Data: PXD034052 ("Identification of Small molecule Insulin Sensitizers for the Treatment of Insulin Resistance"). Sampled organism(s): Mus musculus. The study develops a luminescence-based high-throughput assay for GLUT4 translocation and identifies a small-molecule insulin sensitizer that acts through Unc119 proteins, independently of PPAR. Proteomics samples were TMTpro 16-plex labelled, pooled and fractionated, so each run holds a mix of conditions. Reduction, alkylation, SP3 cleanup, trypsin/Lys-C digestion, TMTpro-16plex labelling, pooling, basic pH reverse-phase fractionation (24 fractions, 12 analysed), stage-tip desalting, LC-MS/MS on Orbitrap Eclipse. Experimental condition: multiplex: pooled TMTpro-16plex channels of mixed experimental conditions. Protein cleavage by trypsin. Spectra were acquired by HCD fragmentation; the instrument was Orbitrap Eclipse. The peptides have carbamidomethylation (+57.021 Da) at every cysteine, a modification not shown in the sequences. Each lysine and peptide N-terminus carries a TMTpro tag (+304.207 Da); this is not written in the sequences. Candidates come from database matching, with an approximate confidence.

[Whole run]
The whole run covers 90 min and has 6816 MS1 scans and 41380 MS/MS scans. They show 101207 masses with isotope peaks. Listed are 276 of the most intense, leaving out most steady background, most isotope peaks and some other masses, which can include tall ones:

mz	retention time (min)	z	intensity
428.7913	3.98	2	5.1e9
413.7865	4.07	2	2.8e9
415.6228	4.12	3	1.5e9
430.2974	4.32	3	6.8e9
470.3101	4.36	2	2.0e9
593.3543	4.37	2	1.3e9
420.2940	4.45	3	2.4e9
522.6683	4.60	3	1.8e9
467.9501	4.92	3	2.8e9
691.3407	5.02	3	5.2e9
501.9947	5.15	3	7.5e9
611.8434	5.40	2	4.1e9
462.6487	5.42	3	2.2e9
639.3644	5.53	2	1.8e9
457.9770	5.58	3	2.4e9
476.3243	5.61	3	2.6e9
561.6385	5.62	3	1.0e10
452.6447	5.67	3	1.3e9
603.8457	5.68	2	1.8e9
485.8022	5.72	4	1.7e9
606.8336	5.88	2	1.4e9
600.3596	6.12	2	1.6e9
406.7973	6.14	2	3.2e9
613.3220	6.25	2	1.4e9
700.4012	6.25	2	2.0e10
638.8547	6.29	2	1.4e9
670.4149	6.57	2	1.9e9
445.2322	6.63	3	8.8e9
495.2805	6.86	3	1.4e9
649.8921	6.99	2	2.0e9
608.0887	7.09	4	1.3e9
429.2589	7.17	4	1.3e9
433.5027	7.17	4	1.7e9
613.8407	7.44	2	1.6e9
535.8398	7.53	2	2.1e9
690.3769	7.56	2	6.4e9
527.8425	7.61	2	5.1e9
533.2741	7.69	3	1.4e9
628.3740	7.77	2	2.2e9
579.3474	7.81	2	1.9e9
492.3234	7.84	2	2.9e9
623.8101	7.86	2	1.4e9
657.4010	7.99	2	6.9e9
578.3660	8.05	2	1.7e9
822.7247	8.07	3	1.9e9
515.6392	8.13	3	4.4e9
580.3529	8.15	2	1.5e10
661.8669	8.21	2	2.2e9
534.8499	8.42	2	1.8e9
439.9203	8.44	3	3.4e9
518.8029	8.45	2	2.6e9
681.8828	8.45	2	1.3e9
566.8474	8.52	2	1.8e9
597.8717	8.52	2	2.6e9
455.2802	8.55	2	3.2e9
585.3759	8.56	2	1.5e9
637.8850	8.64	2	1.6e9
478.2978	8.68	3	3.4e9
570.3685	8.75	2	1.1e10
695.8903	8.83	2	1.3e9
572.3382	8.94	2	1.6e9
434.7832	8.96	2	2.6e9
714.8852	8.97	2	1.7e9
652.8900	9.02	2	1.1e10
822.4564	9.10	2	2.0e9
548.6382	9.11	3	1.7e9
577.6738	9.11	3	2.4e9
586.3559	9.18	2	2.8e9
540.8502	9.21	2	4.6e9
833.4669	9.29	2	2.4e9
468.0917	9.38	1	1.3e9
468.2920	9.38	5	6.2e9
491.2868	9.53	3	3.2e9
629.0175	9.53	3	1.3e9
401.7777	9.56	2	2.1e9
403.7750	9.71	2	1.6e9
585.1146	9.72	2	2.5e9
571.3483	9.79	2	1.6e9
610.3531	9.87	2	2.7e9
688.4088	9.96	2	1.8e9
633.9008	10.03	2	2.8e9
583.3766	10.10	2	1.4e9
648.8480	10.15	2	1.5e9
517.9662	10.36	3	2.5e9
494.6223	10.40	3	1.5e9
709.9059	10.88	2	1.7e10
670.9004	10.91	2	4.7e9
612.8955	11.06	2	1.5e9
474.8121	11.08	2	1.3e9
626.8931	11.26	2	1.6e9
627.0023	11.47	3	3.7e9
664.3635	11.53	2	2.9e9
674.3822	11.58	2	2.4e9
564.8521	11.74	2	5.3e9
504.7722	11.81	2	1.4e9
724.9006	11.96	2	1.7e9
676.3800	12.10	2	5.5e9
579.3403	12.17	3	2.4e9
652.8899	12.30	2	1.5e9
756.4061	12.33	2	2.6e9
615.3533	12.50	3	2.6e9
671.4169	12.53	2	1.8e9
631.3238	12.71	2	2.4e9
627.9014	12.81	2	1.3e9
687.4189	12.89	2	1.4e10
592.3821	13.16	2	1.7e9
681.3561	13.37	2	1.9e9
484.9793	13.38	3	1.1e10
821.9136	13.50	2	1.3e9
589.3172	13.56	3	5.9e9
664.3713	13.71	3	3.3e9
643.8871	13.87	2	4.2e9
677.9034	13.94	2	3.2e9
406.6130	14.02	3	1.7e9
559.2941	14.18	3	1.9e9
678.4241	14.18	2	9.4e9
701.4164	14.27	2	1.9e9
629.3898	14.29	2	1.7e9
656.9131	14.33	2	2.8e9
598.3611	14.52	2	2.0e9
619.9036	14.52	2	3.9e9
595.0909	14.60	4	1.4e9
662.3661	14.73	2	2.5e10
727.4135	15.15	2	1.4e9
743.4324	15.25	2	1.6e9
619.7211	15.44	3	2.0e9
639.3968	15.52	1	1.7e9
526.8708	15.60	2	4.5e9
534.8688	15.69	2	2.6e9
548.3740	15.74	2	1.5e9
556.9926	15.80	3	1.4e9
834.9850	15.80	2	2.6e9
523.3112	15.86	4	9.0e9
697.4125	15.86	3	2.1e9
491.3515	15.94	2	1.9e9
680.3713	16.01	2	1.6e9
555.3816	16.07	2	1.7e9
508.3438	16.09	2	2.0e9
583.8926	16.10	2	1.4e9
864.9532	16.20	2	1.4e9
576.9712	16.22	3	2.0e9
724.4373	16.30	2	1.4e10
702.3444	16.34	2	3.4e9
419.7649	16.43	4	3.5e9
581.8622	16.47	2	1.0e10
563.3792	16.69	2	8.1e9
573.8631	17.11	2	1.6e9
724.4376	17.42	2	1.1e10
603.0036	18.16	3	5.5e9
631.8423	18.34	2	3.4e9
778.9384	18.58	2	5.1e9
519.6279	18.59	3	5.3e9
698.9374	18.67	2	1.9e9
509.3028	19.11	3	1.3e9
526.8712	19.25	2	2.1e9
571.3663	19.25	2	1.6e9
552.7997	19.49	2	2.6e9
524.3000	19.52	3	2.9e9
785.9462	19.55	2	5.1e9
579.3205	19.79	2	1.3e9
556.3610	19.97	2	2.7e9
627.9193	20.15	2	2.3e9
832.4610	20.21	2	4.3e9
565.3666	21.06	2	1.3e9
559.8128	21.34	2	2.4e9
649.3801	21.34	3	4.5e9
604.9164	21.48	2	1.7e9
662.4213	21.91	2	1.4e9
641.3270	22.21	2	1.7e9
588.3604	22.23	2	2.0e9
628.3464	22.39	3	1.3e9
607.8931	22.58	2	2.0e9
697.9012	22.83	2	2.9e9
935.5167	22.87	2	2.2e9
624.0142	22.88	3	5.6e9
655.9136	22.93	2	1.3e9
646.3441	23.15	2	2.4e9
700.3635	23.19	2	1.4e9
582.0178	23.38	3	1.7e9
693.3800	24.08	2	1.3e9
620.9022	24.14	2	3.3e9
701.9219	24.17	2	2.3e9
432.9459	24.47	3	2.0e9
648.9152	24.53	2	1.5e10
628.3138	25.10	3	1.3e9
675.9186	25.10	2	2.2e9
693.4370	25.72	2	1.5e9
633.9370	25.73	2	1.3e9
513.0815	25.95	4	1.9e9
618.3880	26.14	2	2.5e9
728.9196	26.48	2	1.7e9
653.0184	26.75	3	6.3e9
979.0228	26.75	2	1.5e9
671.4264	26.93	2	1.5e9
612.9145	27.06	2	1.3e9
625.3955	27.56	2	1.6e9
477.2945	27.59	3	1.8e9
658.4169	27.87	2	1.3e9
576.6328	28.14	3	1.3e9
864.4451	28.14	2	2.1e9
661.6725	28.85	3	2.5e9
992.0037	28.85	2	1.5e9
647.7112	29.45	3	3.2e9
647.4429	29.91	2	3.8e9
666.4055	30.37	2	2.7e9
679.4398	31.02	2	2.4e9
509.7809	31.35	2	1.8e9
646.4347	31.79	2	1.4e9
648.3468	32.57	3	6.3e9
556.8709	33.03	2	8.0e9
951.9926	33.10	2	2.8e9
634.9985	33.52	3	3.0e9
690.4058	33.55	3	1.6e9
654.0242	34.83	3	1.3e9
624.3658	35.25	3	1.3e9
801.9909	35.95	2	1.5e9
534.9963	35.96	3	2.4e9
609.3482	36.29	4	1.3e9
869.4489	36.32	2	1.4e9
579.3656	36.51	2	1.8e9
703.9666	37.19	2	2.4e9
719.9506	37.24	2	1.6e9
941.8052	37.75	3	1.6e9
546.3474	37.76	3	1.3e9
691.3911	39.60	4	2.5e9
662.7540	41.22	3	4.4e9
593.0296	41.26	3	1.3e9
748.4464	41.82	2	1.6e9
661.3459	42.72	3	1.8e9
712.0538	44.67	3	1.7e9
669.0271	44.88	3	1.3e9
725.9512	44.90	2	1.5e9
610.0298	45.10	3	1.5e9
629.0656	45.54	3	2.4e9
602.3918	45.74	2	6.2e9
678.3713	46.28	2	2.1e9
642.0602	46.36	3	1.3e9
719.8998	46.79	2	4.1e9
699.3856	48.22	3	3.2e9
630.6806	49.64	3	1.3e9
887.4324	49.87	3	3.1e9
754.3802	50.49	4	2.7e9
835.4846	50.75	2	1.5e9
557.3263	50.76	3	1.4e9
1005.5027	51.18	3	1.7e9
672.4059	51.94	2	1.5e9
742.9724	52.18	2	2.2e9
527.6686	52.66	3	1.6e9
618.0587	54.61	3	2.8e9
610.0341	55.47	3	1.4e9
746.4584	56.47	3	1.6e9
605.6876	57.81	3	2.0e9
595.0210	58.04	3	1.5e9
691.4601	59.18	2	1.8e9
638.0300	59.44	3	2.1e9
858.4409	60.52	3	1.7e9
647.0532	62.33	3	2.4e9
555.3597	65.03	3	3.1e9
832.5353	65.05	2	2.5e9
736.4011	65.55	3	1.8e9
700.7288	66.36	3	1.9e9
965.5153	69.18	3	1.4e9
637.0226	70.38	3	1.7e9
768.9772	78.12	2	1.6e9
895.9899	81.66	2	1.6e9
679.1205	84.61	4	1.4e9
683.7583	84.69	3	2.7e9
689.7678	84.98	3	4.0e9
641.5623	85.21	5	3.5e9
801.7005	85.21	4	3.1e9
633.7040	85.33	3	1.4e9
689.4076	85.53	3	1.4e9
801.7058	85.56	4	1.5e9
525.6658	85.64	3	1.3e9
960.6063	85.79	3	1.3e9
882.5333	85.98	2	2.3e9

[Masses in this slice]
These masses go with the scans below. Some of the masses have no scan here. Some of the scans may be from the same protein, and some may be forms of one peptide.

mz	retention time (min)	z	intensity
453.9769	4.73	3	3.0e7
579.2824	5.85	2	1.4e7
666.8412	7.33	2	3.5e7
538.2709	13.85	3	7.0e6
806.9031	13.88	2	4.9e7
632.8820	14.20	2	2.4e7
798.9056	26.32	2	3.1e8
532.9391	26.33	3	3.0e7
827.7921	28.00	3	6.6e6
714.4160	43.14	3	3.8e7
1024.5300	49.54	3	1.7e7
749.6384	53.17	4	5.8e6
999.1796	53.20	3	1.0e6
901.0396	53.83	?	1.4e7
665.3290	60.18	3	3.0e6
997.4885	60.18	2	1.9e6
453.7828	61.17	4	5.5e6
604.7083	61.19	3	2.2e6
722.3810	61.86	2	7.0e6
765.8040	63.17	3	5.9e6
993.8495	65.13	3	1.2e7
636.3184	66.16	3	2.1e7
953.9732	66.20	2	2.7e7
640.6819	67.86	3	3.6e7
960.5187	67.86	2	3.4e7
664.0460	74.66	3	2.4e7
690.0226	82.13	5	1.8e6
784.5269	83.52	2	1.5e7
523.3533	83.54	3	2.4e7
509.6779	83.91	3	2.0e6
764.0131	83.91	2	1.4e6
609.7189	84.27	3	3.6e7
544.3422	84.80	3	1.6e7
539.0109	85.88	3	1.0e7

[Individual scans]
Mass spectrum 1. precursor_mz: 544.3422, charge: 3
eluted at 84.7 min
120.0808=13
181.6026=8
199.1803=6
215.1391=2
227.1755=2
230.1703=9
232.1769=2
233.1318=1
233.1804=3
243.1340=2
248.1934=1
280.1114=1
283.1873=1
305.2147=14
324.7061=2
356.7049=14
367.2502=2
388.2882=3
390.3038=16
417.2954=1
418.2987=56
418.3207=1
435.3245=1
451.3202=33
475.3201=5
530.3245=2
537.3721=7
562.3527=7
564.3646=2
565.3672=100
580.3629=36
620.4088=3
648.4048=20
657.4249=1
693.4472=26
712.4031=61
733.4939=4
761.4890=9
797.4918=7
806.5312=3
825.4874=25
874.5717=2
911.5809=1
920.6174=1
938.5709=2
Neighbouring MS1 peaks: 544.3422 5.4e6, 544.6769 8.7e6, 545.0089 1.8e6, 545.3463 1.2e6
Assignment: LFM[+15.9949]LLLEK
Match confidence: confident, 99%
Source protein: DNA damage-binding protein 1 (Ddb1, Q3U1J4)
Explained peaks: 451.3202 y1 | 580.3629 y2 | 693.4472 y3 | 806.5312 y4 | 418.2987 b1 | 565.3672 b2 | 712.4031 b3 | 825.4874 b4 | 938.5709 b5 | 562.3527 y2-H2O | 648.4048 b3-CH4SO | 761.4890 b4-CH4SO | 874.5717 b5-CH4SO | 390.3038 a1 | 537.3721 a2 | 797.4918 a4 | 199.1803 int(LL-CO) | 215.1391 int(LE-CO) | 227.1755 int(LL) | 243.1340 int(LE) | 120.0808 immonium F | 305.2147 cleaved tag

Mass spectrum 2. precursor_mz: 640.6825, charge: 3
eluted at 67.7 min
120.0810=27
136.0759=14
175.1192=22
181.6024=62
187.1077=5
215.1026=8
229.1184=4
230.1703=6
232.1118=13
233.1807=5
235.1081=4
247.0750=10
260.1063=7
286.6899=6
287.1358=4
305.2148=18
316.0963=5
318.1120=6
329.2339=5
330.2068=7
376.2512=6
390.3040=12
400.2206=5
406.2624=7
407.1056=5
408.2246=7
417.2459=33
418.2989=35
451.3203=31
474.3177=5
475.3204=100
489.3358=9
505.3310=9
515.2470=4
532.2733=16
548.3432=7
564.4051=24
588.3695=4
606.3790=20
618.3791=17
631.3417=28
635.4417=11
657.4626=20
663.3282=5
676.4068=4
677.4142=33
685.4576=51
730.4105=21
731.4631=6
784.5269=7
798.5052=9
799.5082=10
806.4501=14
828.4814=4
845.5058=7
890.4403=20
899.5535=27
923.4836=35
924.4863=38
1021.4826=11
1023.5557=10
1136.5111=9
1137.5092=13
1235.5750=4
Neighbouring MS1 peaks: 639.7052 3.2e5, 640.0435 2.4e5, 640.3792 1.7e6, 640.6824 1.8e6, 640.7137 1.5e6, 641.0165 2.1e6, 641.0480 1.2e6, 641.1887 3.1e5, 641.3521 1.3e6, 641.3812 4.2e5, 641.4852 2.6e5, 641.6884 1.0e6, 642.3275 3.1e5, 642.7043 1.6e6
Assignment: LGPIVDMCVVDLER
Match confidence: confident, 99%
Source protein: DNA damage-binding protein 1 (Ddb1, Q3U1J4)
Explained peaks: 175.1192 y1 | 417.2459 y3 | 532.2733 y4 | 631.3417 y5 | 730.4105 y6 | 890.4403 y7 | 1021.4826 y8 | 1136.5111 y9 | 1235.5750 y10 | 418.2989 b1 | 475.3204 b2 | 685.4576 b4 | 784.5269 b5 | 899.5535 b6 | 287.1358 y2-NH3 | 400.2206 y3-NH3 | 515.2470 y4-NH3 | 390.3040 a1 | 657.4626 a4 | 187.1077 int(VD-CO) | 215.1026 int(VD) | 229.1184 int(DL) | 232.1118 int(CV-CO) | 247.0750 int(DM) | 260.1063 int(CV) | 407.1056 int(DMC) | 305.2148 cleaved tag

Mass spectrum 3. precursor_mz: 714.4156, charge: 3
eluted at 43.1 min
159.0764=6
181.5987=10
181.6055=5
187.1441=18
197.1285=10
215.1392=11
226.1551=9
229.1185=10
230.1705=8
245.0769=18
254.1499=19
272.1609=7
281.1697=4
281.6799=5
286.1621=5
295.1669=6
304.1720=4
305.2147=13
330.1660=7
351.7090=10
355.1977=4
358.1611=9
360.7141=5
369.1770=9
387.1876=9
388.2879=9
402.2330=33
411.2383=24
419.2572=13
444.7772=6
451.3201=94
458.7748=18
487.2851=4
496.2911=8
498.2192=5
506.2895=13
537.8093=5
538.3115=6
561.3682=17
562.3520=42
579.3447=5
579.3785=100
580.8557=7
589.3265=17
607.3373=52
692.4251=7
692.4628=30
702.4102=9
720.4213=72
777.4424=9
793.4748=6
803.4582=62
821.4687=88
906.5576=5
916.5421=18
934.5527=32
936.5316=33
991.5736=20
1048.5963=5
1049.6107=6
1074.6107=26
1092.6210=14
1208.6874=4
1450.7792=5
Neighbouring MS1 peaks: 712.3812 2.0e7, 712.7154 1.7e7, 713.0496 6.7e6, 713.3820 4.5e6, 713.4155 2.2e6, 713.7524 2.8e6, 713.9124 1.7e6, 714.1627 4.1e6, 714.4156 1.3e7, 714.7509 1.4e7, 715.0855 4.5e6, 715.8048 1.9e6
Assignment: NSTLTIGTIDEIQK
Match confidence: confident, 99%
Source protein: DNA damage-binding protein 1 (Ddb1, Q3U1J4)
Explained peaks: 451.3201 y1 | 579.3785 y2 | 692.4628 y3 | 936.5316 y5 | 1049.6107 y6 | 419.2572 b1 | 506.2895 b2 | 607.3373 b3 | 720.4213 b4 | 821.4687 b5 | 934.5527 b6 | 991.5736 b7 | 1092.6210 b8 | 561.3682 y2-H2O | 562.3520 y2-NH3 | 281.6799 y2-NH3^2+ | 589.3265 b3-H2O | 702.4102 b4-H2O | 803.4582 b5-H2O | 916.5421 b6-H2O | 1074.6107 b8-H2O | 579.3447 a3 | 692.4251 a4 | 793.4748 a5 | 906.5576 a6 | 159.0764 int(GT) | 187.1441 int(TL-CO) | 197.1285 int(TL-H2O) | 215.1392 int(TL) | 229.1185 int(ID) | 245.0769 int(DE) | 254.1499 int(TIG-H2O) | 272.1609 int(TIG) | 330.1660 int(TID) | 358.1611 int(IDE) | 387.1876 int(GTID) | 305.2147 cleaved tag

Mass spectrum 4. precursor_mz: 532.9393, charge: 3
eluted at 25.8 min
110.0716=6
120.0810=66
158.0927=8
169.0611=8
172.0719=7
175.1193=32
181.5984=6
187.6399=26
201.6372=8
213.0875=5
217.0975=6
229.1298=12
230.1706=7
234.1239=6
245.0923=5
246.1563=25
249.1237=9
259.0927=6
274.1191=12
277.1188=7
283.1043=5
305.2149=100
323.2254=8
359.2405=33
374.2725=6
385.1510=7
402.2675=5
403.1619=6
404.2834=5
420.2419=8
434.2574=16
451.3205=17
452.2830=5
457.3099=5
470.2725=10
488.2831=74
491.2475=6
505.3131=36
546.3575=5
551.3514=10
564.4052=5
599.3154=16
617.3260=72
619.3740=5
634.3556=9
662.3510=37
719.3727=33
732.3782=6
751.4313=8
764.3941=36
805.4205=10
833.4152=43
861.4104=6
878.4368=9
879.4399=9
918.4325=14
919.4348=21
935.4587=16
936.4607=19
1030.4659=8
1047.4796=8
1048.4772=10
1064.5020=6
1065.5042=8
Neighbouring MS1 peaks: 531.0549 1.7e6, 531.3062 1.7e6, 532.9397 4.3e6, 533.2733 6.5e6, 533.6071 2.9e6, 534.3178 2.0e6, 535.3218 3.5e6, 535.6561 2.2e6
Assignment: PMEGNFEEIAR
Match confidence: confident, 99%
Source protein: DNA damage-binding protein 1 (Ddb1, Q3U1J4)
Explained peaks: 175.1193 y1 | 246.1563 y2 | 359.2405 y3 | 488.2831 y4 | 617.3260 y5 | 764.3941 y6 | 878.4368 y7 | 935.4587 y8 | 1064.5020 y9 | 402.2675 b1 | 662.3510 b3 | 719.3727 b4 | 833.4152 b5 | 158.0927 y1-NH3 | 229.1298 y2-NH3 | 470.2725 y4-H2O | 599.3154 y5-H2O | 861.4104 y7-NH3 | 918.4325 y8-NH3 | 1047.4796 y9-NH3 | 374.2725 a1 | 505.3131 a2 | 634.3556 a3 | 805.4205 a5 | 172.0719 int(GN) | 249.1237 int(FE-CO) | 259.0927 int(EE) | 277.1188 int(FE) | 120.0810 immonium F | 305.2149 cleaved tag | 879.4399 y7 iso1

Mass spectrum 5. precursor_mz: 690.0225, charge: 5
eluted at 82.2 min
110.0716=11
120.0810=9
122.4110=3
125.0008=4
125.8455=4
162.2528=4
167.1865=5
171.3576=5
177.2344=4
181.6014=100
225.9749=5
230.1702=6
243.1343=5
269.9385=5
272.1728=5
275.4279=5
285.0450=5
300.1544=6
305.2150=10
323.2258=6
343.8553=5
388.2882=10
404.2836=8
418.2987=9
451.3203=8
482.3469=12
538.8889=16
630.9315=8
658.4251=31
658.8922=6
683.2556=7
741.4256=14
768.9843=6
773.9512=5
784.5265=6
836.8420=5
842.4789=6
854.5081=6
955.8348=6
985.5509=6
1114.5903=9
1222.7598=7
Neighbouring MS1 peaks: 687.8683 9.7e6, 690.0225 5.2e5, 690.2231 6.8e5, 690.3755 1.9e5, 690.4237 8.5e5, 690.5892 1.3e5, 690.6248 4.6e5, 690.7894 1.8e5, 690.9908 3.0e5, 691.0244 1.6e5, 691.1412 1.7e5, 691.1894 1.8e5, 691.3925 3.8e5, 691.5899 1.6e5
Assignment: ILKLPSFELLHKEMLGGEIIPR
Match confidence: confident, 99%
Source protein: DNA damage-binding protein 1 (Ddb1, Q3U1J4)
Explained peaks: 272.1728 y2 | 741.4256 y7 | 854.5081 y8 | 985.5509 y9 | 1114.5903 y10 | 773.9512 y11^2+ | 842.4789 y12^2+ | 418.2987 b1 | 482.3469 b3^2+ | 538.8889 b4^2+ | 630.9315 b6^2+ | 768.9843 b8^2+ | 1222.7598 b13-NH3^2+ | 300.1544 int(GEI) | 110.0716 immonium H | 120.0810 immonium F | 305.2150 cleaved tag

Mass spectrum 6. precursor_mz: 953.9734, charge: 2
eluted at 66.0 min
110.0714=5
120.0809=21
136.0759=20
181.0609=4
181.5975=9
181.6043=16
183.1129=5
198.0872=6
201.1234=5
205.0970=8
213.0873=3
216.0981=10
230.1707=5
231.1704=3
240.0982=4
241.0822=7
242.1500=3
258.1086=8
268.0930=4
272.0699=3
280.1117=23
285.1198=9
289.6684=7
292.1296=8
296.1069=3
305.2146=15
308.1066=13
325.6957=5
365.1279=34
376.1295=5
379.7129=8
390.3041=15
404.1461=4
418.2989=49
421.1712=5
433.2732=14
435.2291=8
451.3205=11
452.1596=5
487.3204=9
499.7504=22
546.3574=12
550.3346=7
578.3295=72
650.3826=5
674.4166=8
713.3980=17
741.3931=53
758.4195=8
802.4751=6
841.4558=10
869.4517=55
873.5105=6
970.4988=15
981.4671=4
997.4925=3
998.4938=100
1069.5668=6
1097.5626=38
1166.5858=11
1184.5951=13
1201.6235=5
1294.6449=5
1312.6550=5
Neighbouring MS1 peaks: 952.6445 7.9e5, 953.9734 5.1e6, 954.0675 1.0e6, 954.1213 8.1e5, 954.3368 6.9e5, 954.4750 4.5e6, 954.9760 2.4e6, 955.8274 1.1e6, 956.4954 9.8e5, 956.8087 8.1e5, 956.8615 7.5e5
Assignment: ICYQEVSQCFGVL
Match confidence: confident, 99%
Source protein: DNA damage-binding protein 1 (Ddb1, Q3U1J4)
Explained peaks: 231.1704 y2 | 418.2989 b1 | 578.3295 b2 | 741.3931 b3 | 869.4517 b4 | 998.4938 b5 | 1097.5626 b6 | 1184.5951 b7 | 1312.6550 b8 | 981.4671 b5-NH3 | 1166.5858 b7-H2O | 1294.6449 b8-H2O | 390.3041 a1 | 550.3346 a2 | 713.3980 a3 | 841.4558 a4 | 970.4988 a5 | 1069.5668 a6 | 198.0872 int(SQ-H2O) | 205.0970 int(FG) | 216.0981 int(SQ) | 240.0982 int(QE-H2O) | 258.1086 int(QE) | 280.1117 int(CF-CO) | 292.1296 int(YQ) | 308.1066 int(CF) | 365.1279 int(CFG) | 376.1295 int(SQC) | 421.1712 int(YQE) | 452.1596 int(CYQ) | 120.0809 immonium F | 136.0759 immonium Y | 305.2146 cleaved tag

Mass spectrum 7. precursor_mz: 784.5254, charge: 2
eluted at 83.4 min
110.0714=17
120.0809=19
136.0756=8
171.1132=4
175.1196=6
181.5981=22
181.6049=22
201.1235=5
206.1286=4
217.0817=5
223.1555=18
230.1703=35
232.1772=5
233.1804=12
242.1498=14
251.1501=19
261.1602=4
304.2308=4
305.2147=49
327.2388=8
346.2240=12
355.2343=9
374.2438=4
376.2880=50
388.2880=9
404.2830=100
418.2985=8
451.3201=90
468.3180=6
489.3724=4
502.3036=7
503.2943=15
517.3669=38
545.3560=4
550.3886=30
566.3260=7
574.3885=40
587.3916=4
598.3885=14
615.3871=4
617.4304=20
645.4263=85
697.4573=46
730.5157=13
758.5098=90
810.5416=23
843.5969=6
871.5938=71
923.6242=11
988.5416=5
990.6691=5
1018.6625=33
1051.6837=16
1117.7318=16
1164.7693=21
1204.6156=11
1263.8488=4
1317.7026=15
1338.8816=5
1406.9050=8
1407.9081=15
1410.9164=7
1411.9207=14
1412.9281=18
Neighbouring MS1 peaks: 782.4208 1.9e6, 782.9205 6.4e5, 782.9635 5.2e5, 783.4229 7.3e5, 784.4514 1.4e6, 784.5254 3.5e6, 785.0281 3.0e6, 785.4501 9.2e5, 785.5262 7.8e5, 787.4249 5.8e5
Assignment: VLGALLFVK
Match confidence: confident, 99%
Source protein: Trafficking protein particle complex subunit 5 (Trappc5, Q9CQA1)
Explained peaks: 451.3201 y1 | 550.3886 y2 | 697.4573 y3 | 810.5416 y4 | 923.6242 y5 | 1051.6837 y7 | 1164.7693 y8 | 404.2830 b1 | 517.3669 b2 | 574.3885 b3 | 645.4263 b4 | 758.5098 b5 | 871.5938 b6 | 1018.6625 b7 | 1117.7318 b8 | 376.2880 a1 | 489.3724 a2 | 617.4304 a4 | 730.5157 a5 | 843.5969 a6 | 990.6691 a7 | 171.1132 int(LG) | 242.1498 int(LGA) | 261.1602 int(LF) | 355.2343 int(LGAL) | 374.2438 int(LLF) | 120.0809 immonium F | 305.2147 cleaved tag

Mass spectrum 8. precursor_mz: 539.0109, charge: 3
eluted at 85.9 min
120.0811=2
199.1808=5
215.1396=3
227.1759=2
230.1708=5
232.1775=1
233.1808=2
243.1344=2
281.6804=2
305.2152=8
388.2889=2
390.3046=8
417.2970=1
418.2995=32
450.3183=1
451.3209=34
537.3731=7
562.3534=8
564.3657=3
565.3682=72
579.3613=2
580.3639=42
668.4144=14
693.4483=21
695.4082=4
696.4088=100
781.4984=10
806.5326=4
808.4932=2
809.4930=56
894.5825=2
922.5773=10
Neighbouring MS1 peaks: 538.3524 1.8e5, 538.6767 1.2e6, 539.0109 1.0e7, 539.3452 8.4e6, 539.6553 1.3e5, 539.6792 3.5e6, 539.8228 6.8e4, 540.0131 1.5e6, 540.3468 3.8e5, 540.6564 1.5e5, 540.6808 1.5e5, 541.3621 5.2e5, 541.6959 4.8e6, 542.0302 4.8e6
Compared with scan 1, this peptide measures about 15.99 Da lighter. Recurring here: that scan's b1, b2, y1, y2, y3 and y4. Moved by the same mass: scan 1's b3 to 696.4088, b4 to 809.4930, b5 to 922.5773.
Assignment: LFMLLLEK
Match confidence: confident, 99%
Source protein: DNA damage-binding protein 1 (Ddb1, Q3U1J4)
Explained peaks: 451.3209 y1 | 580.3639 y2 | 693.4483 y3 | 806.5326 y4 | 418.2995 b1 | 565.3682 b2 | 696.4088 b3 | 809.4930 b4 | 922.5773 b5 | 562.3534 y2-H2O | 281.6804 y2-H2O^2+ | 390.3046 a1 | 537.3731 a2 | 668.4144 a3 | 781.4984 a4 | 894.5825 a5 | 199.1808 int(LL-CO) | 215.1396 int(LE-CO) | 227.1759 int(LL) | 243.1344 int(LE) | 120.0811 immonium F | 305.2152 cleaved tag

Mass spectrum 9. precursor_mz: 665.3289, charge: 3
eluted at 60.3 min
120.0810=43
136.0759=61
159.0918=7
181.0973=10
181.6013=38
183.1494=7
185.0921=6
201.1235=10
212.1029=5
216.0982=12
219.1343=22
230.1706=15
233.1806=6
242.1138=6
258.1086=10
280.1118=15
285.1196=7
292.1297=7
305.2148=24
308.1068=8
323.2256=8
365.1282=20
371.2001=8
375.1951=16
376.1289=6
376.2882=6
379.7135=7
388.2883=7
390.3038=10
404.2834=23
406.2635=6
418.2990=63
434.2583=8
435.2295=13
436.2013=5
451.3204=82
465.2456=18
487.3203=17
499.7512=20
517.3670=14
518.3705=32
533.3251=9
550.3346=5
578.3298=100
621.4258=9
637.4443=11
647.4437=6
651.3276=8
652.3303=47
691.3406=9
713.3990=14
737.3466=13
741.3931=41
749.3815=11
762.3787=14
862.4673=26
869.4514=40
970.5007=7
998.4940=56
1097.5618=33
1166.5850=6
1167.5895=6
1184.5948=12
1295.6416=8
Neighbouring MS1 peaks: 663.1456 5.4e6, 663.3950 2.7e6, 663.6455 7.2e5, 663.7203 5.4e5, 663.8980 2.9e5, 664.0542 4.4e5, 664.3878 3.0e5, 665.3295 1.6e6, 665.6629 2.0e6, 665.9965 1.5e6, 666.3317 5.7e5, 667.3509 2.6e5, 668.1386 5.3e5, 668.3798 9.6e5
Against scan 6, the neutral mass is about 87.03 Da heavier. Recurring here: that scan's b1, b2, b3, b4, b5, b6 and b7.
Assignment: ICYQEVSQCFGVLS
Match confidence: confident, 99%
Source protein: DNA damage-binding protein 1 (Ddb1, Q3U1J4)
Explained peaks: 219.1343 y2 | 418.2990 b1 | 578.3298 b2 | 741.3931 b3 | 869.4514 b4 | 998.4940 b5 | 1097.5618 b6 | 1184.5948 b7 | 201.1235 y2-H2O | 1166.5850 b7-H2O | 390.3038 a1 | 550.3346 a2 | 713.3990 a3 | 970.5007 a5 | 216.0982 int(SQ) | 258.1086 int(QE) | 280.1118 int(CF-CO) | 292.1297 int(YQ) | 308.1068 int(CF) | 365.1282 int(CFG) | 376.1289 int(SQC) | 120.0810 immonium F | 136.0759 immonium Y | 305.2148 cleaved tag | 1167.5895 b7-H2O iso1

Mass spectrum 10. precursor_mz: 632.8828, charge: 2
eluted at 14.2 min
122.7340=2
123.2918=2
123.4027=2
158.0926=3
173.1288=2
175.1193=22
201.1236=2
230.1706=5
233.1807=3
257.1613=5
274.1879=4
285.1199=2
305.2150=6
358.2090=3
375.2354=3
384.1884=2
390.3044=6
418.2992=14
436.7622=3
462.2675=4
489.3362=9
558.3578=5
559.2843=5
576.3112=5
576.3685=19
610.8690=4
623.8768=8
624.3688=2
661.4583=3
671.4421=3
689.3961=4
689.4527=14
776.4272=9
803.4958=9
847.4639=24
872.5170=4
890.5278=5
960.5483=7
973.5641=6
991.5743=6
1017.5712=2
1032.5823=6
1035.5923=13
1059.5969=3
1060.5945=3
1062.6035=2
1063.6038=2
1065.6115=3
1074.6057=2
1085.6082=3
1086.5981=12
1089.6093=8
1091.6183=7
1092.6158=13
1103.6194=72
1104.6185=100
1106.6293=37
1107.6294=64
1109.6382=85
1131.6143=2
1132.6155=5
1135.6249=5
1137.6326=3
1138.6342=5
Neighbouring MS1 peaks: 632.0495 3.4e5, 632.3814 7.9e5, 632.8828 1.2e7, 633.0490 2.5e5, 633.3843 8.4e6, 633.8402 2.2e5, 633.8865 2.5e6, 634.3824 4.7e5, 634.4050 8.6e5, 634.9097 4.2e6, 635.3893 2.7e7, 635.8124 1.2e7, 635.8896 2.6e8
Assignment: LASINSTVR
Match confidence: confident, 99%
Source protein: DNA damage-binding protein 1 (Ddb1, Q3U1J4)
Explained peaks: 175.1193 y1 | 274.1879 y2 | 375.2354 y3 | 462.2675 y4 | 576.3112 y5 | 689.3961 y6 | 776.4272 y7 | 847.4639 y8 | 418.2992 b1 | 489.3362 b2 | 576.3685 b3 | 689.4527 b4 | 803.4958 b5 | 890.5278 b6 | 991.5743 b7 | 158.0926 y1-NH3 | 257.1613 y2-NH3 | 358.2090 y3-NH3 | 559.2843 y5-NH3 | 558.3578 b3-H2O | 671.4421 b4-H2O | 872.5170 b6-H2O | 973.5641 b7-H2O | 390.3044 a1 | 661.4583 a4 | 623.8768 precursor-H2O^2+ | 624.3688 precursor-NH3^2+ | 305.2150 cleaved tag

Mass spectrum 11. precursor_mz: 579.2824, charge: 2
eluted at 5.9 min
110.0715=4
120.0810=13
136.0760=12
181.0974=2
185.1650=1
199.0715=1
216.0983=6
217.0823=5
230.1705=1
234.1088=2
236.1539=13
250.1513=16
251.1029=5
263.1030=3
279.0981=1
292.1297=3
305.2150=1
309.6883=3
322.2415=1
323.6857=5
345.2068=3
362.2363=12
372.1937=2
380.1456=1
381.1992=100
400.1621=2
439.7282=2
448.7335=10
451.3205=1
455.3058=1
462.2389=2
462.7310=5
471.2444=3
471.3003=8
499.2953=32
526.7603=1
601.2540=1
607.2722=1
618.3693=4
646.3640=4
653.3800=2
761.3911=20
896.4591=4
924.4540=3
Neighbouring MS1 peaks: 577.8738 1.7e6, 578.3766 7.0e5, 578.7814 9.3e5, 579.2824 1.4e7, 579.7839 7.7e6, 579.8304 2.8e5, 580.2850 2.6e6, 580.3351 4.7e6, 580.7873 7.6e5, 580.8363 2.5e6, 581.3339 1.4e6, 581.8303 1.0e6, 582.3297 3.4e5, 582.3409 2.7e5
Assignment: GHFDYQS
Match confidence: confident, 99%
Source protein: Ubiquitin-conjugating enzyme E2 Z (Ube2z, Q3UE37)
Explained peaks: 234.1088 y2 | 362.2363 b1 | 499.2953 b2 | 646.3640 b3 | 761.3911 b4 | 381.1992 b4^2+ | 924.4540 b5 | 462.7310 b5^2+ | 526.7603 b6^2+ | 216.0983 y2-H2O | 217.0823 y2-NH3 | 380.1456 y3-NH3 | 372.1937 b4-H2O^2+ | 471.3003 a2 | 618.3693 a3 | 896.4591 a5 | 251.1029 int(DY-CO) | 263.1030 int(FD) | 279.0981 int(DY) | 292.1297 int(YQ) | 400.1621 int(HFD) | 110.0715 immonium H | 120.0810 immonium F | 136.0760 immonium Y | 305.2150 cleaved tag

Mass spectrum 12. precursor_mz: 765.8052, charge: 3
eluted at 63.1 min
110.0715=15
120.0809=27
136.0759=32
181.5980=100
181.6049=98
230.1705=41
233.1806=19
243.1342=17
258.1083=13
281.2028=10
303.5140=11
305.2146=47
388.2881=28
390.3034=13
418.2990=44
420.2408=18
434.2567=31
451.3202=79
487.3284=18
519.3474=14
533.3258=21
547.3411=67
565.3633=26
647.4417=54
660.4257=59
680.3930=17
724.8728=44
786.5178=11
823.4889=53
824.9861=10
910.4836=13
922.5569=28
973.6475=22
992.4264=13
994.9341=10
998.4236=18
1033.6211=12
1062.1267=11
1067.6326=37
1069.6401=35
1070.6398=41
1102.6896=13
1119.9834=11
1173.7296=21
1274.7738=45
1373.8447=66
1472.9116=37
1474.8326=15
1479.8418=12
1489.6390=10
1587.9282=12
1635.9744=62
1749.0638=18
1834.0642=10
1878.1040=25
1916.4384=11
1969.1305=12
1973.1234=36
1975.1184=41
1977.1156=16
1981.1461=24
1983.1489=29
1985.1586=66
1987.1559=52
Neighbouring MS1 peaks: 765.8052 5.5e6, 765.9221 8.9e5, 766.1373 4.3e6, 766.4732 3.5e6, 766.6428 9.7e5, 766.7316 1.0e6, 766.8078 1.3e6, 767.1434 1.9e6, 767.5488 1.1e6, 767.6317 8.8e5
Assignment: LEIYVVTAEGLRPVK
Match confidence: confident, 99%
Source protein: DNA damage-binding protein 1 (Ddb1, Q3U1J4)
Explained peaks: 451.3202 y1 | 647.4417 y3 | 973.6475 y6 | 487.3284 y6^2+ | 1102.6896 y7 | 1173.7296 y8 | 1274.7738 y9 | 1373.8447 y10 | 1472.9116 y11 | 1635.9744 y12 | 1749.0638 y13 | 1878.1040 y14 | 418.2990 b1 | 547.3411 b2 | 660.4257 b3 | 823.4889 b4 | 922.5569 b5 | 824.9861 b12^2+ | 786.5178 y4-NH3 | 390.3034 a1 | 519.3474 a2 | 243.1342 int(EI) | 258.1083 int(AEG) | 136.0759 immonium Y | 305.2146 cleaved tag

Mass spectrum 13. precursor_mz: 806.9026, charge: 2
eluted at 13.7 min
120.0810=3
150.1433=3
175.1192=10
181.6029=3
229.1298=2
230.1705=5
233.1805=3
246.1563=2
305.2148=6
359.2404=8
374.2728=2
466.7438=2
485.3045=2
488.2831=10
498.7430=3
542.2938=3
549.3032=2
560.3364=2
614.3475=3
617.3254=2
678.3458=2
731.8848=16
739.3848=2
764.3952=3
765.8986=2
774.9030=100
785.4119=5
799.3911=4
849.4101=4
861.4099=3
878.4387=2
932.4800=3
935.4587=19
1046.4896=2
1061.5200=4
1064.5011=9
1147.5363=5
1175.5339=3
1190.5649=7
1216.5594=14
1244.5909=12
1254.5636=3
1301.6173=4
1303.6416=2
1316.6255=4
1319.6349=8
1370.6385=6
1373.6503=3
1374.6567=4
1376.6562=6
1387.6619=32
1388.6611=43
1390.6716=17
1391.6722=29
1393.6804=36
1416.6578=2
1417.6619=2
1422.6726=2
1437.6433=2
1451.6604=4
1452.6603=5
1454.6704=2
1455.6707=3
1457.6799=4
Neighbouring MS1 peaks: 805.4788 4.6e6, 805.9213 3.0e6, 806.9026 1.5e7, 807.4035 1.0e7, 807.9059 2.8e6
Against scan 4, the neutral mass is about 15.99 Da heavier. The peaks in common include that scan's y2, y3, y4, y5, y6, y7, y8 and y9. Moved by the same mass: scan 4's b3 to 678.3458, b5 to 849.4101.
Assignment: PM[+15.9949]EGNFEEIAR
Match confidence: probable, 95%
Source protein: DNA damage-binding protein 1 (Ddb1, Q3U1J4)
Explained peaks: 175.1192 y1 | 246.1563 y2 | 359.2404 y3 | 488.2831 y4 | 617.3254 y5 | 764.3952 y6 | 878.4387 y7 | 935.4587 y8 | 1064.5011 y9 | 549.3032 b2 | 678.3458 b3 | 849.4101 b5 | 1254.5636 b8 | 229.1298 y2-NH3 | 861.4099 y7-NH3 | 1046.4896 y9-H2O | 1147.5363 y10-CH4SO | 485.3045 b2-CH4SO | 614.3475 b3-CH4SO | 785.4119 b5-CH4SO | 932.4800 b6-CH4SO | 1061.5200 b7-CH4SO | 1190.5649 b8-CH4SO | 1303.6416 b9-CH4SO | 374.2728 a1 | 774.9030 precursor-CH4SO^2+ | 120.0810 immonium F | 305.2148 cleaved tag

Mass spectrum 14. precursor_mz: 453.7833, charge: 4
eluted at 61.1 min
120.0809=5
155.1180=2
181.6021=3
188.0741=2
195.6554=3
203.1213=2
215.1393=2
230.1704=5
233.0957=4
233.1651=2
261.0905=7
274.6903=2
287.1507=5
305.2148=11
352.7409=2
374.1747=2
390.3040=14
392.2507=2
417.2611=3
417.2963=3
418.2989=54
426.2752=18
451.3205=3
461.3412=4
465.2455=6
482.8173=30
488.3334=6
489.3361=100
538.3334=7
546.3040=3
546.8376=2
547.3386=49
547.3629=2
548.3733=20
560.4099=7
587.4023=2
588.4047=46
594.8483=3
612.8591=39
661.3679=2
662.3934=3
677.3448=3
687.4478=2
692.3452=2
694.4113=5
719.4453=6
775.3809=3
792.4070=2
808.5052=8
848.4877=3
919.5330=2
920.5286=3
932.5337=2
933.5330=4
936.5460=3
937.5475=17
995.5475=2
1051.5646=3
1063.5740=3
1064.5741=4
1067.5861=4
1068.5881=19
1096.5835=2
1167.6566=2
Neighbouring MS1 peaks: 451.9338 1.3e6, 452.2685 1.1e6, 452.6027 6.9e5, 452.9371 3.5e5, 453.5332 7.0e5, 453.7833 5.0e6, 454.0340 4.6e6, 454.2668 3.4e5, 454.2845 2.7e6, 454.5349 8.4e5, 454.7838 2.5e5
Assignment: IAVMELFRPK
Match confidence: confident, 99%
Source protein: DNA damage-binding protein 1 (Ddb1, Q3U1J4)
Explained peaks: 451.3205 y1 | 548.3733 y2 | 274.6903 y2^2+ | 352.7409 y3^2+ | 426.2752 y4^2+ | 482.8173 y5^2+ | 547.3386 y6^2+ | 612.8591 y7^2+ | 662.3934 y8^2+ | 418.2989 b1 | 489.3361 b2 | 588.4047 b3 | 719.4453 b4 | 848.4877 b5 | 687.4478 y3-NH3 | 538.3334 y6-H2O^2+ | 390.3040 a1 | 461.3412 a2 | 560.4099 a3 | 233.0957 int(ME-CO) | 261.0905 int(ME) | 374.1747 int(MEL) | 417.2611 int(LFR) | 546.3040 int(ELFR) | 120.0809 immonium F | 305.2148 cleaved tag

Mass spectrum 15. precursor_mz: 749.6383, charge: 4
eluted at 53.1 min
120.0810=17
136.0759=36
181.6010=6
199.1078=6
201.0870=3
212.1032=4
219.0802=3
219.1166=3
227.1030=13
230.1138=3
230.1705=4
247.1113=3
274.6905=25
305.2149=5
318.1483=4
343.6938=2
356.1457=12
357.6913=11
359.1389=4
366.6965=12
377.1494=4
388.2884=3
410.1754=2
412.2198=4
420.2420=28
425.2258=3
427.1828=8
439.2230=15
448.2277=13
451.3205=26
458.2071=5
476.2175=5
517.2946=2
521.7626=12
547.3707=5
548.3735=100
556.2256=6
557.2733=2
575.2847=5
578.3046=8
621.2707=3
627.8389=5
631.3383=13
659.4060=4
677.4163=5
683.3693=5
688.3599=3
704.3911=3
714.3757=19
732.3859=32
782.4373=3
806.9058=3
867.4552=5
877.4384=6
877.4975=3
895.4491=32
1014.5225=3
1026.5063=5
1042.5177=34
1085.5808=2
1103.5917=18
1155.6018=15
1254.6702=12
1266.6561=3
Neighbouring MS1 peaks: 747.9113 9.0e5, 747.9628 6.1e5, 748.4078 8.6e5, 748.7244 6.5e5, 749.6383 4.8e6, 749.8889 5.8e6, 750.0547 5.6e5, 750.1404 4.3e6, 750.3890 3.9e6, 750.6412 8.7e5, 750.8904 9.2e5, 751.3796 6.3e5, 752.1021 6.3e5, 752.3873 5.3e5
Assignment: DPNTYFIVGTAM[+15.9949]VYPEEAEPK
Match confidence: confident, 99%
Source protein: DNA damage-binding protein 1 (Ddb1, Q3U1J4)
Explained peaks: 451.3205 y1 | 548.3735 y2 | 274.6905 y2^2+ | 677.4163 y3 | 877.4975 y5 | 1103.5917 y7 | 1266.6561 y8 | 683.3693 y9^2+ | 420.2420 b1 | 517.2946 b2 | 631.3383 b3 | 732.3859 b4 | 895.4491 b5 | 1042.5177 b6 | 1155.6018 b7 | 1254.6702 b8 | 659.4060 y3-H2O | 1085.5808 y7-H2O | 714.3757 b4-H2O | 877.4384 b5-H2O | 704.3911 a4 | 867.4552 a5 | 1014.5225 a6 | 199.1078 int(PE-CO) | 201.0870 int(EA) | 212.1032 int(PN) | 219.0802 int(AM[+15.9949]) | 219.1166 int(M[+15.9949]V-CO) | 227.1030 int(PE) | 230.1138 int(GTA) | 247.1113 int(M[+15.9949]V) | 318.1483 int(AM[+15.9949]V) | 356.1457 int(PEE) | 377.1494 int(GTAM[+15.9949]) | 410.1754 int(M[+15.9949]VY) | 427.1828 int(PEEA) | 476.2175 int(PNTY) | 556.2256 int(PEEAE) | 120.0810 immonium F | 136.0759 immonium Y | 305.2149 cleaved tag

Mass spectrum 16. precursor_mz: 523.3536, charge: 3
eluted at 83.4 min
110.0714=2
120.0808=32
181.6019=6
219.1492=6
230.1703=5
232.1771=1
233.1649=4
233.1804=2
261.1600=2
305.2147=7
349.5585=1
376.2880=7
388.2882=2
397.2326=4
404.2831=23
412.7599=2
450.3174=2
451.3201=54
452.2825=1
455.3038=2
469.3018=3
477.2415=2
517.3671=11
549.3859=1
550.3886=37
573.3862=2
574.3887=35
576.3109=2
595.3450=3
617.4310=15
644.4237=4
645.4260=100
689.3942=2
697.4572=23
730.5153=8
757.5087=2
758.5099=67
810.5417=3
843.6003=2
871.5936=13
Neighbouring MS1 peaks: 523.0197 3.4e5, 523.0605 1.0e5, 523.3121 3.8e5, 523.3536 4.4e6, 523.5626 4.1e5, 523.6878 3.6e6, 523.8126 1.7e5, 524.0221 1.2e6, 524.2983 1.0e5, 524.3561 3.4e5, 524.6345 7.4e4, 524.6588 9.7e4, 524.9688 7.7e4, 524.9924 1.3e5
The same neutral mass as scan 7, in a different charge state and at about the same time. Recurring here: scan 7's b3, b4, b5, b6, y1, y2, y3 and y4.
Assignment: VLGALLFVK
Match confidence: confident, 99%
Source protein: Trafficking protein particle complex subunit 5 (Trappc5, Q9CQA1)
Explained peaks: 451.3201 y1 | 550.3886 y2 | 697.4572 y3 | 810.5417 y4 | 404.2831 b1 | 517.3671 b2 | 574.3887 b3 | 645.4260 b4 | 758.5099 b5 | 871.5936 b6 | 376.2880 a1 | 617.4310 a4 | 730.5153 a5 | 843.6003 a6 | 233.1649 int(LF-CO) | 261.1600 int(LF) | 120.0808 immonium F | 305.2147 cleaved tag

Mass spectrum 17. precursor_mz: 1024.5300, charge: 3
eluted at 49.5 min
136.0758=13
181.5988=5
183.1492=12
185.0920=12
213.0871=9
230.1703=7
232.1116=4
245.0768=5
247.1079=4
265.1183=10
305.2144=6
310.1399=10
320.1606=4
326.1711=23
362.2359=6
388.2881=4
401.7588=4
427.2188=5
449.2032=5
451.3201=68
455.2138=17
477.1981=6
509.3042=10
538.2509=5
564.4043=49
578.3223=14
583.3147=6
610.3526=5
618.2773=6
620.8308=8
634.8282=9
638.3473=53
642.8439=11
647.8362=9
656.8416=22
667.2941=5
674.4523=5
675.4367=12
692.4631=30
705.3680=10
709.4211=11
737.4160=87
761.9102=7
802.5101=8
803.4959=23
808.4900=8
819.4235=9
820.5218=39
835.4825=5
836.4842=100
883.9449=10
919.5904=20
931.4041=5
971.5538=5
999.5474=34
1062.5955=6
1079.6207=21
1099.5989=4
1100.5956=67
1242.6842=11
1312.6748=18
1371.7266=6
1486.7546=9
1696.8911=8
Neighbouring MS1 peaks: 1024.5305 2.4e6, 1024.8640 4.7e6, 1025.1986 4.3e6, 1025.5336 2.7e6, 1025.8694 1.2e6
Assignment: unidentified

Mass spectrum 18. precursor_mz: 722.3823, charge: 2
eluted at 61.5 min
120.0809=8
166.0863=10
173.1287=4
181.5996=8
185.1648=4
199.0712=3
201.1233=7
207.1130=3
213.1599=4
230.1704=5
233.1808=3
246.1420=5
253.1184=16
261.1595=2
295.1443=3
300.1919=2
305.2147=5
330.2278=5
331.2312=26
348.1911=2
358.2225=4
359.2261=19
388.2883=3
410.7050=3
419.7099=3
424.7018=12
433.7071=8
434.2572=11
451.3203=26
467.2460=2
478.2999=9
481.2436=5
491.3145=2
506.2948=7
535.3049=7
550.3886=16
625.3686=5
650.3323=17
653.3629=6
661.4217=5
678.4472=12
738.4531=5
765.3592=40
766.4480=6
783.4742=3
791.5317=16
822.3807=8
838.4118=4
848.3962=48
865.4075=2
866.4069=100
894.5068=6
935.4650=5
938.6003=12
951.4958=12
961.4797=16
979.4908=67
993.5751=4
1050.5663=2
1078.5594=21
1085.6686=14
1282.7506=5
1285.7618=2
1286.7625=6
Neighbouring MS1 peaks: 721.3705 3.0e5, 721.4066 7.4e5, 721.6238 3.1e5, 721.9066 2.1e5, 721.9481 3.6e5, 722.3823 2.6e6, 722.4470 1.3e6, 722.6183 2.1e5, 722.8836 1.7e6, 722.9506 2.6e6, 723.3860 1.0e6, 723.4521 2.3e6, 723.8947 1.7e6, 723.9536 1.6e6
Assignment: ETDDTLVLSF
Match confidence: confident, 99%
Source protein: DNA damage-binding protein 1 (Ddb1, Q3U1J4)
Explained peaks: 166.0863 y1 | 253.1184 y2 | 434.2572 b1 | 535.3049 b2 | 650.3323 b3 | 765.3592 b4 | 866.4069 b5 | 979.4908 b6 | 1078.5594 b7 | 348.1911 y3-H2O | 848.3962 b5-H2O | 961.4797 b6-H2O | 838.4118 a5 | 951.4958 a6 | 1050.5663 a7 | 173.1287 int(LS-CO) | 185.1648 int(LV-CO) | 201.1233 int(LS) | 213.1599 int(LV) | 300.1919 int(VLS) | 120.0809 immonium F | 305.2147 cleaved tag

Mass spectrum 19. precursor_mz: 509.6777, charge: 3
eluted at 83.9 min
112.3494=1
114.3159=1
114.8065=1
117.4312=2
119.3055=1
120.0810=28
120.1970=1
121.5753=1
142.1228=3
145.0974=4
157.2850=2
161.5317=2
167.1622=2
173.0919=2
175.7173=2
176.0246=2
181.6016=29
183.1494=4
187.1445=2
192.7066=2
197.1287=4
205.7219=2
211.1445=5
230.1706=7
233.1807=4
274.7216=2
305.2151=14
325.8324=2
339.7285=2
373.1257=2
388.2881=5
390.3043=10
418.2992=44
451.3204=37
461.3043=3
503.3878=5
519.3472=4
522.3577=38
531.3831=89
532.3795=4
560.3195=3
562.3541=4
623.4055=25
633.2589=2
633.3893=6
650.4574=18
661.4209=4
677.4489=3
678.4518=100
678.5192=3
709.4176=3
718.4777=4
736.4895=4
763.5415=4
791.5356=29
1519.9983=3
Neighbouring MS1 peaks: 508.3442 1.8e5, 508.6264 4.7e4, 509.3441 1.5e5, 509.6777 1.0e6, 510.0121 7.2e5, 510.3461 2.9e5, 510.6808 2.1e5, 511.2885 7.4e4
Assignment: LLFILTAK
Match confidence: confident, 99%
Source protein: DNA damage-binding protein 1 (Ddb1, Q3U1J4)
Explained peaks: 451.3204 y1 | 522.3577 y2 | 623.4055 y3 | 736.4895 y4 | 418.2992 b1 | 531.3831 b2 | 678.4518 b3 | 791.5356 b4 | 718.4777 y4-H2O | 390.3043 a1 | 503.3878 a2 | 650.4574 a3 | 763.5415 a4 | 145.0974 int(TA-CO) | 173.0919 int(TA) | 120.0810 immonium F | 305.2151 cleaved tag

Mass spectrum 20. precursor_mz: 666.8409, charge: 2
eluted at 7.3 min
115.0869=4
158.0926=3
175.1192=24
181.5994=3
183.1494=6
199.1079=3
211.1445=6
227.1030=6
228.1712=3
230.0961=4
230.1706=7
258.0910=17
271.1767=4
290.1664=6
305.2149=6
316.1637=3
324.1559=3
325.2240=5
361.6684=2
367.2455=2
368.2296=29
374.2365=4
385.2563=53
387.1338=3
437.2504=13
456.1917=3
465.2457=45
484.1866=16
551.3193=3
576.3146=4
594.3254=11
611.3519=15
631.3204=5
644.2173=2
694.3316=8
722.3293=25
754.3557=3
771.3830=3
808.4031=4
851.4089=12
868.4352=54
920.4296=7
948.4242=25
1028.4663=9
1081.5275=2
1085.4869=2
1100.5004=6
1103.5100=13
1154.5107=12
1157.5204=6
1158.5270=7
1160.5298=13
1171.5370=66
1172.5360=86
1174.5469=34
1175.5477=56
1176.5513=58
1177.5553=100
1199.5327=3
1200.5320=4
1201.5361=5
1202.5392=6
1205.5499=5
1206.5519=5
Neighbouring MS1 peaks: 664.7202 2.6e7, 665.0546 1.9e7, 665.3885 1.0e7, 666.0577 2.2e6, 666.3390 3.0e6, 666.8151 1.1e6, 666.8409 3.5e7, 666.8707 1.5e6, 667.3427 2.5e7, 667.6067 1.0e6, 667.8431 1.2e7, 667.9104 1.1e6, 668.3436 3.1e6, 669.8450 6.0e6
Assignment: CPCPEPLR
Match confidence: confident, 99%
Source protein: Ubiquitin-conjugating enzyme E2 Z (Ube2z, Q3UE37)
Explained peaks: 175.1192 y1 | 385.2563 y3 | 611.3519 y5 | 771.3830 y6 | 868.4352 y7 | 465.2457 b1 | 722.3293 b3 | 948.4242 b5 | 158.0926 y1-NH3 | 271.1767 y2-NH3 | 367.2455 y3-H2O | 368.2296 y3-NH3 | 594.3254 y5-NH3 | 754.3557 y6-NH3 | 851.4089 y7-NH3 | 437.2504 a1 | 694.3316 a3 | 920.4296 a5 | 324.1559 int(PEP) | 387.1338 int(CPE) | 484.1866 int(PCPE) | 305.2149 cleaved tag

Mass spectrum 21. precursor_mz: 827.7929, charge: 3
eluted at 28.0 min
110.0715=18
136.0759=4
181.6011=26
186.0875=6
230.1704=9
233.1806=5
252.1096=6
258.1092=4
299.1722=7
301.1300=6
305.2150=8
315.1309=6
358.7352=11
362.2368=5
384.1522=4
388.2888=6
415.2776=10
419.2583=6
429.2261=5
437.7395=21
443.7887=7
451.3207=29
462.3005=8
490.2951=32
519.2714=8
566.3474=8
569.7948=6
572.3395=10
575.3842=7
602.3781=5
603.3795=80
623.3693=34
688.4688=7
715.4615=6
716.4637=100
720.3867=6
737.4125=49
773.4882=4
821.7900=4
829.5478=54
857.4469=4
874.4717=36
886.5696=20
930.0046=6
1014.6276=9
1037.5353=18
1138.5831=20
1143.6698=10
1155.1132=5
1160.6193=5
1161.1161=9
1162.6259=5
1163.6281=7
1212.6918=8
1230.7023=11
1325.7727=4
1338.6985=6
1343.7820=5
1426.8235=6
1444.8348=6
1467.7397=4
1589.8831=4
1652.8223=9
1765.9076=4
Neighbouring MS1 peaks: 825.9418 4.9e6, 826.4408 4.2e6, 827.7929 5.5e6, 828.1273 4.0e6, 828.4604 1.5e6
Assignment: GGAIIIGQESITYHNGDK
Match confidence: confident, 99%
Source protein: DNA damage-binding protein 1 (Ddb1, Q3U1J4)
Explained peaks: 451.3207 y1 | 566.3474 y2 | 623.3693 y3 | 737.4125 y4 | 874.4717 y5 | 437.7395 y5^2+ | 1037.5353 y6 | 519.2714 y6^2+ | 1138.5831 y7 | 569.7948 y7^2+ | 1338.6985 y9 | 1467.7397 y10 | 1652.8223 y12 | 1765.9076 y13 | 362.2368 b1 | 419.2583 b2 | 490.2951 b3 | 603.3795 b4 | 716.4637 b5 | 829.5478 b6 | 886.5696 b7 | 1014.6276 b8 | 1143.6698 b9 | 1230.7023 b10 | 1343.7820 b11 | 1444.8348 b12 | 930.0046 b15^2+ | 720.3867 y4-NH3 | 857.4469 y5-NH3 | 429.2261 y5-NH3^2+ | 1212.6918 b10-H2O | 1325.7727 b11-H2O | 1426.8235 b12-H2O | 1589.8831 b13-H2O | 462.3005 a3 | 575.3842 a4 | 688.4688 a5 | 821.7900 precursor-H2O^3+ | 186.0875 int(GQ) | 252.1096 int(HN) | 258.1092 int(QE) | 299.1722 int(IGQ) | 301.1300 int(YH) | 315.1309 int(GQE) | 110.0715 immonium H | 136.0759 immonium Y | 305.2150 cleaved tag

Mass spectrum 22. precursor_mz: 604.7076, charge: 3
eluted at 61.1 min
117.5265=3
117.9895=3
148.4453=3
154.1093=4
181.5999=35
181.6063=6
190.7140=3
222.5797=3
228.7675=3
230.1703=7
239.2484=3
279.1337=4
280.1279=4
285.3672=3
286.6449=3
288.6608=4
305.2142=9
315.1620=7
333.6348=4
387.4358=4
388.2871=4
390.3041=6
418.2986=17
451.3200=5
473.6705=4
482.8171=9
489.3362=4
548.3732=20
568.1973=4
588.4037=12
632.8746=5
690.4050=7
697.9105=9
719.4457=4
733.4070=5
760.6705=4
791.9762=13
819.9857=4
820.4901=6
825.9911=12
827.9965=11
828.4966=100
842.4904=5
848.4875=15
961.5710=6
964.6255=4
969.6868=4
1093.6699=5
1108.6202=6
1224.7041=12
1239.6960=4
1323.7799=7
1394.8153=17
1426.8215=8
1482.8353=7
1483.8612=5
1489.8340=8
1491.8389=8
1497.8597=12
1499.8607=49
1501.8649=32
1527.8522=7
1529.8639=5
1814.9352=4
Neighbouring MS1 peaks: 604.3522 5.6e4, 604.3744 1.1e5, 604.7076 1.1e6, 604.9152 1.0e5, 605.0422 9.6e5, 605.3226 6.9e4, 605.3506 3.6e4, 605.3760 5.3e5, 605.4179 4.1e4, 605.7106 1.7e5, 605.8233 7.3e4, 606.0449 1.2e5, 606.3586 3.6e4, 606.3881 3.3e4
The same neutral mass as scan 14, at another charge and at about the same time. Shared peaks include scan 14's b1, b2, b3, b4, b5, y1, y2 and y5^2+.
Assignment: IAVMELFRPK
Match confidence: confident, 99%
Source protein: DNA damage-binding protein 1 (Ddb1, Q3U1J4)
Explained peaks: 451.3200 y1 | 548.3732 y2 | 964.6255 y5 | 482.8171 y5^2+ | 1093.6699 y6 | 1224.7041 y7 | 1323.7799 y8 | 1394.8153 y9 | 697.9105 y9^2+ | 418.2986 b1 | 489.3362 b2 | 588.4037 b3 | 719.4457 b4 | 848.4875 b5 | 961.5710 b6 | 632.8746 b8^2+ | 390.3041 a1 | 820.4901 a5 | 305.2142 cleaved tag

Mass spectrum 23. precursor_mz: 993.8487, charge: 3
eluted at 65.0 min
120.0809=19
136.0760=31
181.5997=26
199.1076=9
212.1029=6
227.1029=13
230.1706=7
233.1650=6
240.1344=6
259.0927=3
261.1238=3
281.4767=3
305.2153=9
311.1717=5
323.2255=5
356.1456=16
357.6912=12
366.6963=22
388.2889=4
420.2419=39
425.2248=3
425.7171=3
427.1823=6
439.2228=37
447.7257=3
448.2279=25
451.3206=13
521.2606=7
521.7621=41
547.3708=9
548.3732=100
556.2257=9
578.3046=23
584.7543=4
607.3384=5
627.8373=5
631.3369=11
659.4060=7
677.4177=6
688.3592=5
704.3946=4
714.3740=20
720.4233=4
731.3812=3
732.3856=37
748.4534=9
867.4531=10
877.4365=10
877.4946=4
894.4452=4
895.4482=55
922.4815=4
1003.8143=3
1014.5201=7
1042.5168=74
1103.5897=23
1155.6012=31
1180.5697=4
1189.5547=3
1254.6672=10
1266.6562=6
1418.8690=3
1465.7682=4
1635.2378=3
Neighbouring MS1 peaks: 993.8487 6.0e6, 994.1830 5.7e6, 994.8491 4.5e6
Relative to scan 15, the neutral mass is about 16.00 Da lighter. Shared peaks include that scan's b7, b8, y1, y2, y3, y5, y7 and y8.
Assignment: DPNTYFIVGTAMVYPEEAEPK
Match confidence: confident, 99%
Source protein: DNA damage-binding protein 1 (Ddb1, Q3U1J4)
Explained peaks: 451.3206 y1 | 548.3732 y2 | 677.4177 y3 | 748.4534 y4 | 877.4946 y5 | 1103.5897 y7 | 1266.6562 y8 | 420.2419 b1 | 631.3369 b3 | 732.3856 b4 | 895.4482 b5 | 1042.5168 b6 | 1155.6012 b7 | 1254.6672 b8 | 659.4060 y3-H2O | 714.3740 b4-H2O | 877.4365 b5-H2O | 1465.7682 b11-H2O | 704.3946 a4 | 867.4531 a5 | 1014.5201 a6 | 199.1076 int(PE-CO) | 212.1029 int(PN) | 227.1029 int(PE) | 259.0927 int(EE) | 261.1238 int(YP) | 356.1456 int(PEE) | 427.1823 int(PEEA) | 556.2257 int(PEEAE) | 120.0809 immonium F | 136.0760 immonium Y | 305.2153 cleaved tag

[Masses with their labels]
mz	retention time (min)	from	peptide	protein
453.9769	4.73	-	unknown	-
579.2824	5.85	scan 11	GHFDYQS	Ube2z
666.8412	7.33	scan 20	CPCPEPLR	Ube2z
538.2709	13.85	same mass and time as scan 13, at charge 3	PM[+15.9949]EGNFEEIAR	Ddb1
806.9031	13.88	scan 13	PM[+15.9949]EGNFEEIAR	Ddb1
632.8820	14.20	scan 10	LASINSTVR	Ddb1
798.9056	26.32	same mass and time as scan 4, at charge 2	PMEGNFEEIAR	Ddb1
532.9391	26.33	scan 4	PMEGNFEEIAR	Ddb1
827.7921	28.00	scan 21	GGAIIIGQESITYHNGDK	Ddb1
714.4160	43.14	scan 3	NSTLTIGTIDEIQK	Ddb1
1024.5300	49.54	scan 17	unknown	-
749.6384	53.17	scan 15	DPNTYFIVGTAM[+15.9949]VYPEEAEPK	Ddb1
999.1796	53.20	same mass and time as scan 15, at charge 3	DPNTYFIVGTAM[+15.9949]VYPEEAEPK	Ddb1
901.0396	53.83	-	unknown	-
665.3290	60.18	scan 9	ICYQEVSQCFGVLS	Ddb1
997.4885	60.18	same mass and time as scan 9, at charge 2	ICYQEVSQCFGVLS	Ddb1
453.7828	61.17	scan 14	IAVMELFRPK	Ddb1
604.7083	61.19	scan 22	IAVMELFRPK	Ddb1
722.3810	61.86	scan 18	ETDDTLVLSF	Ddb1
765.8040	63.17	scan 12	LEIYVVTAEGLRPVK	Ddb1
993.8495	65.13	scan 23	DPNTYFIVGTAMVYPEEAEPK	Ddb1
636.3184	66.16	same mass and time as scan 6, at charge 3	ICYQEVSQCFGVL	Ddb1
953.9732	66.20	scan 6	ICYQEVSQCFGVL	Ddb1
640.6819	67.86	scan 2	LGPIVDMCVVDLER	Ddb1
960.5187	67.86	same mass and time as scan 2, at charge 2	LGPIVDMCVVDLER	Ddb1
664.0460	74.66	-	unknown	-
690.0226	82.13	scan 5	ILKLPSFELLHKEMLGGEIIPR	Ddb1
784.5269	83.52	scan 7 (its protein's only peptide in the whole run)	VLGALLFVK	Trappc5 (rests on one peptide)
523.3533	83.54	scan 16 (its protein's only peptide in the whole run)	VLGALLFVK	Trappc5 (rests on one peptide)
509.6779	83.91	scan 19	LLFILTAK	Ddb1
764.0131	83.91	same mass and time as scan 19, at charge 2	LLFILTAK	Ddb1
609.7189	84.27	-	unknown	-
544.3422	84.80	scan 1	LFM[+15.9949]LLLEK	Ddb1
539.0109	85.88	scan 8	LFMLLLEK	Ddb1

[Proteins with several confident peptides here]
- Scans 1, 2, 3, 4, 5, 6, 8, 9, 10, 12, 13, 14, 15, 18, 19, 21, 22 and 23: 14 peptides of DNA damage-binding protein 1 (Ddb1, Q3U1J4). These scans cover residues 39-53, 61-70, 76-83, 227-244, 280-287, 356-369, 420-429, 568-589, 696-709, 724-737, 824-844, 881-889 and 937-947 of its 1140 residues.
- Scans 11 and 20: 2 peptides of Ubiquitin-conjugating enzyme E2 Z (Ube2z, Q3UE37). These scans cover residues 263-270 and 308-314 of its 356 residues.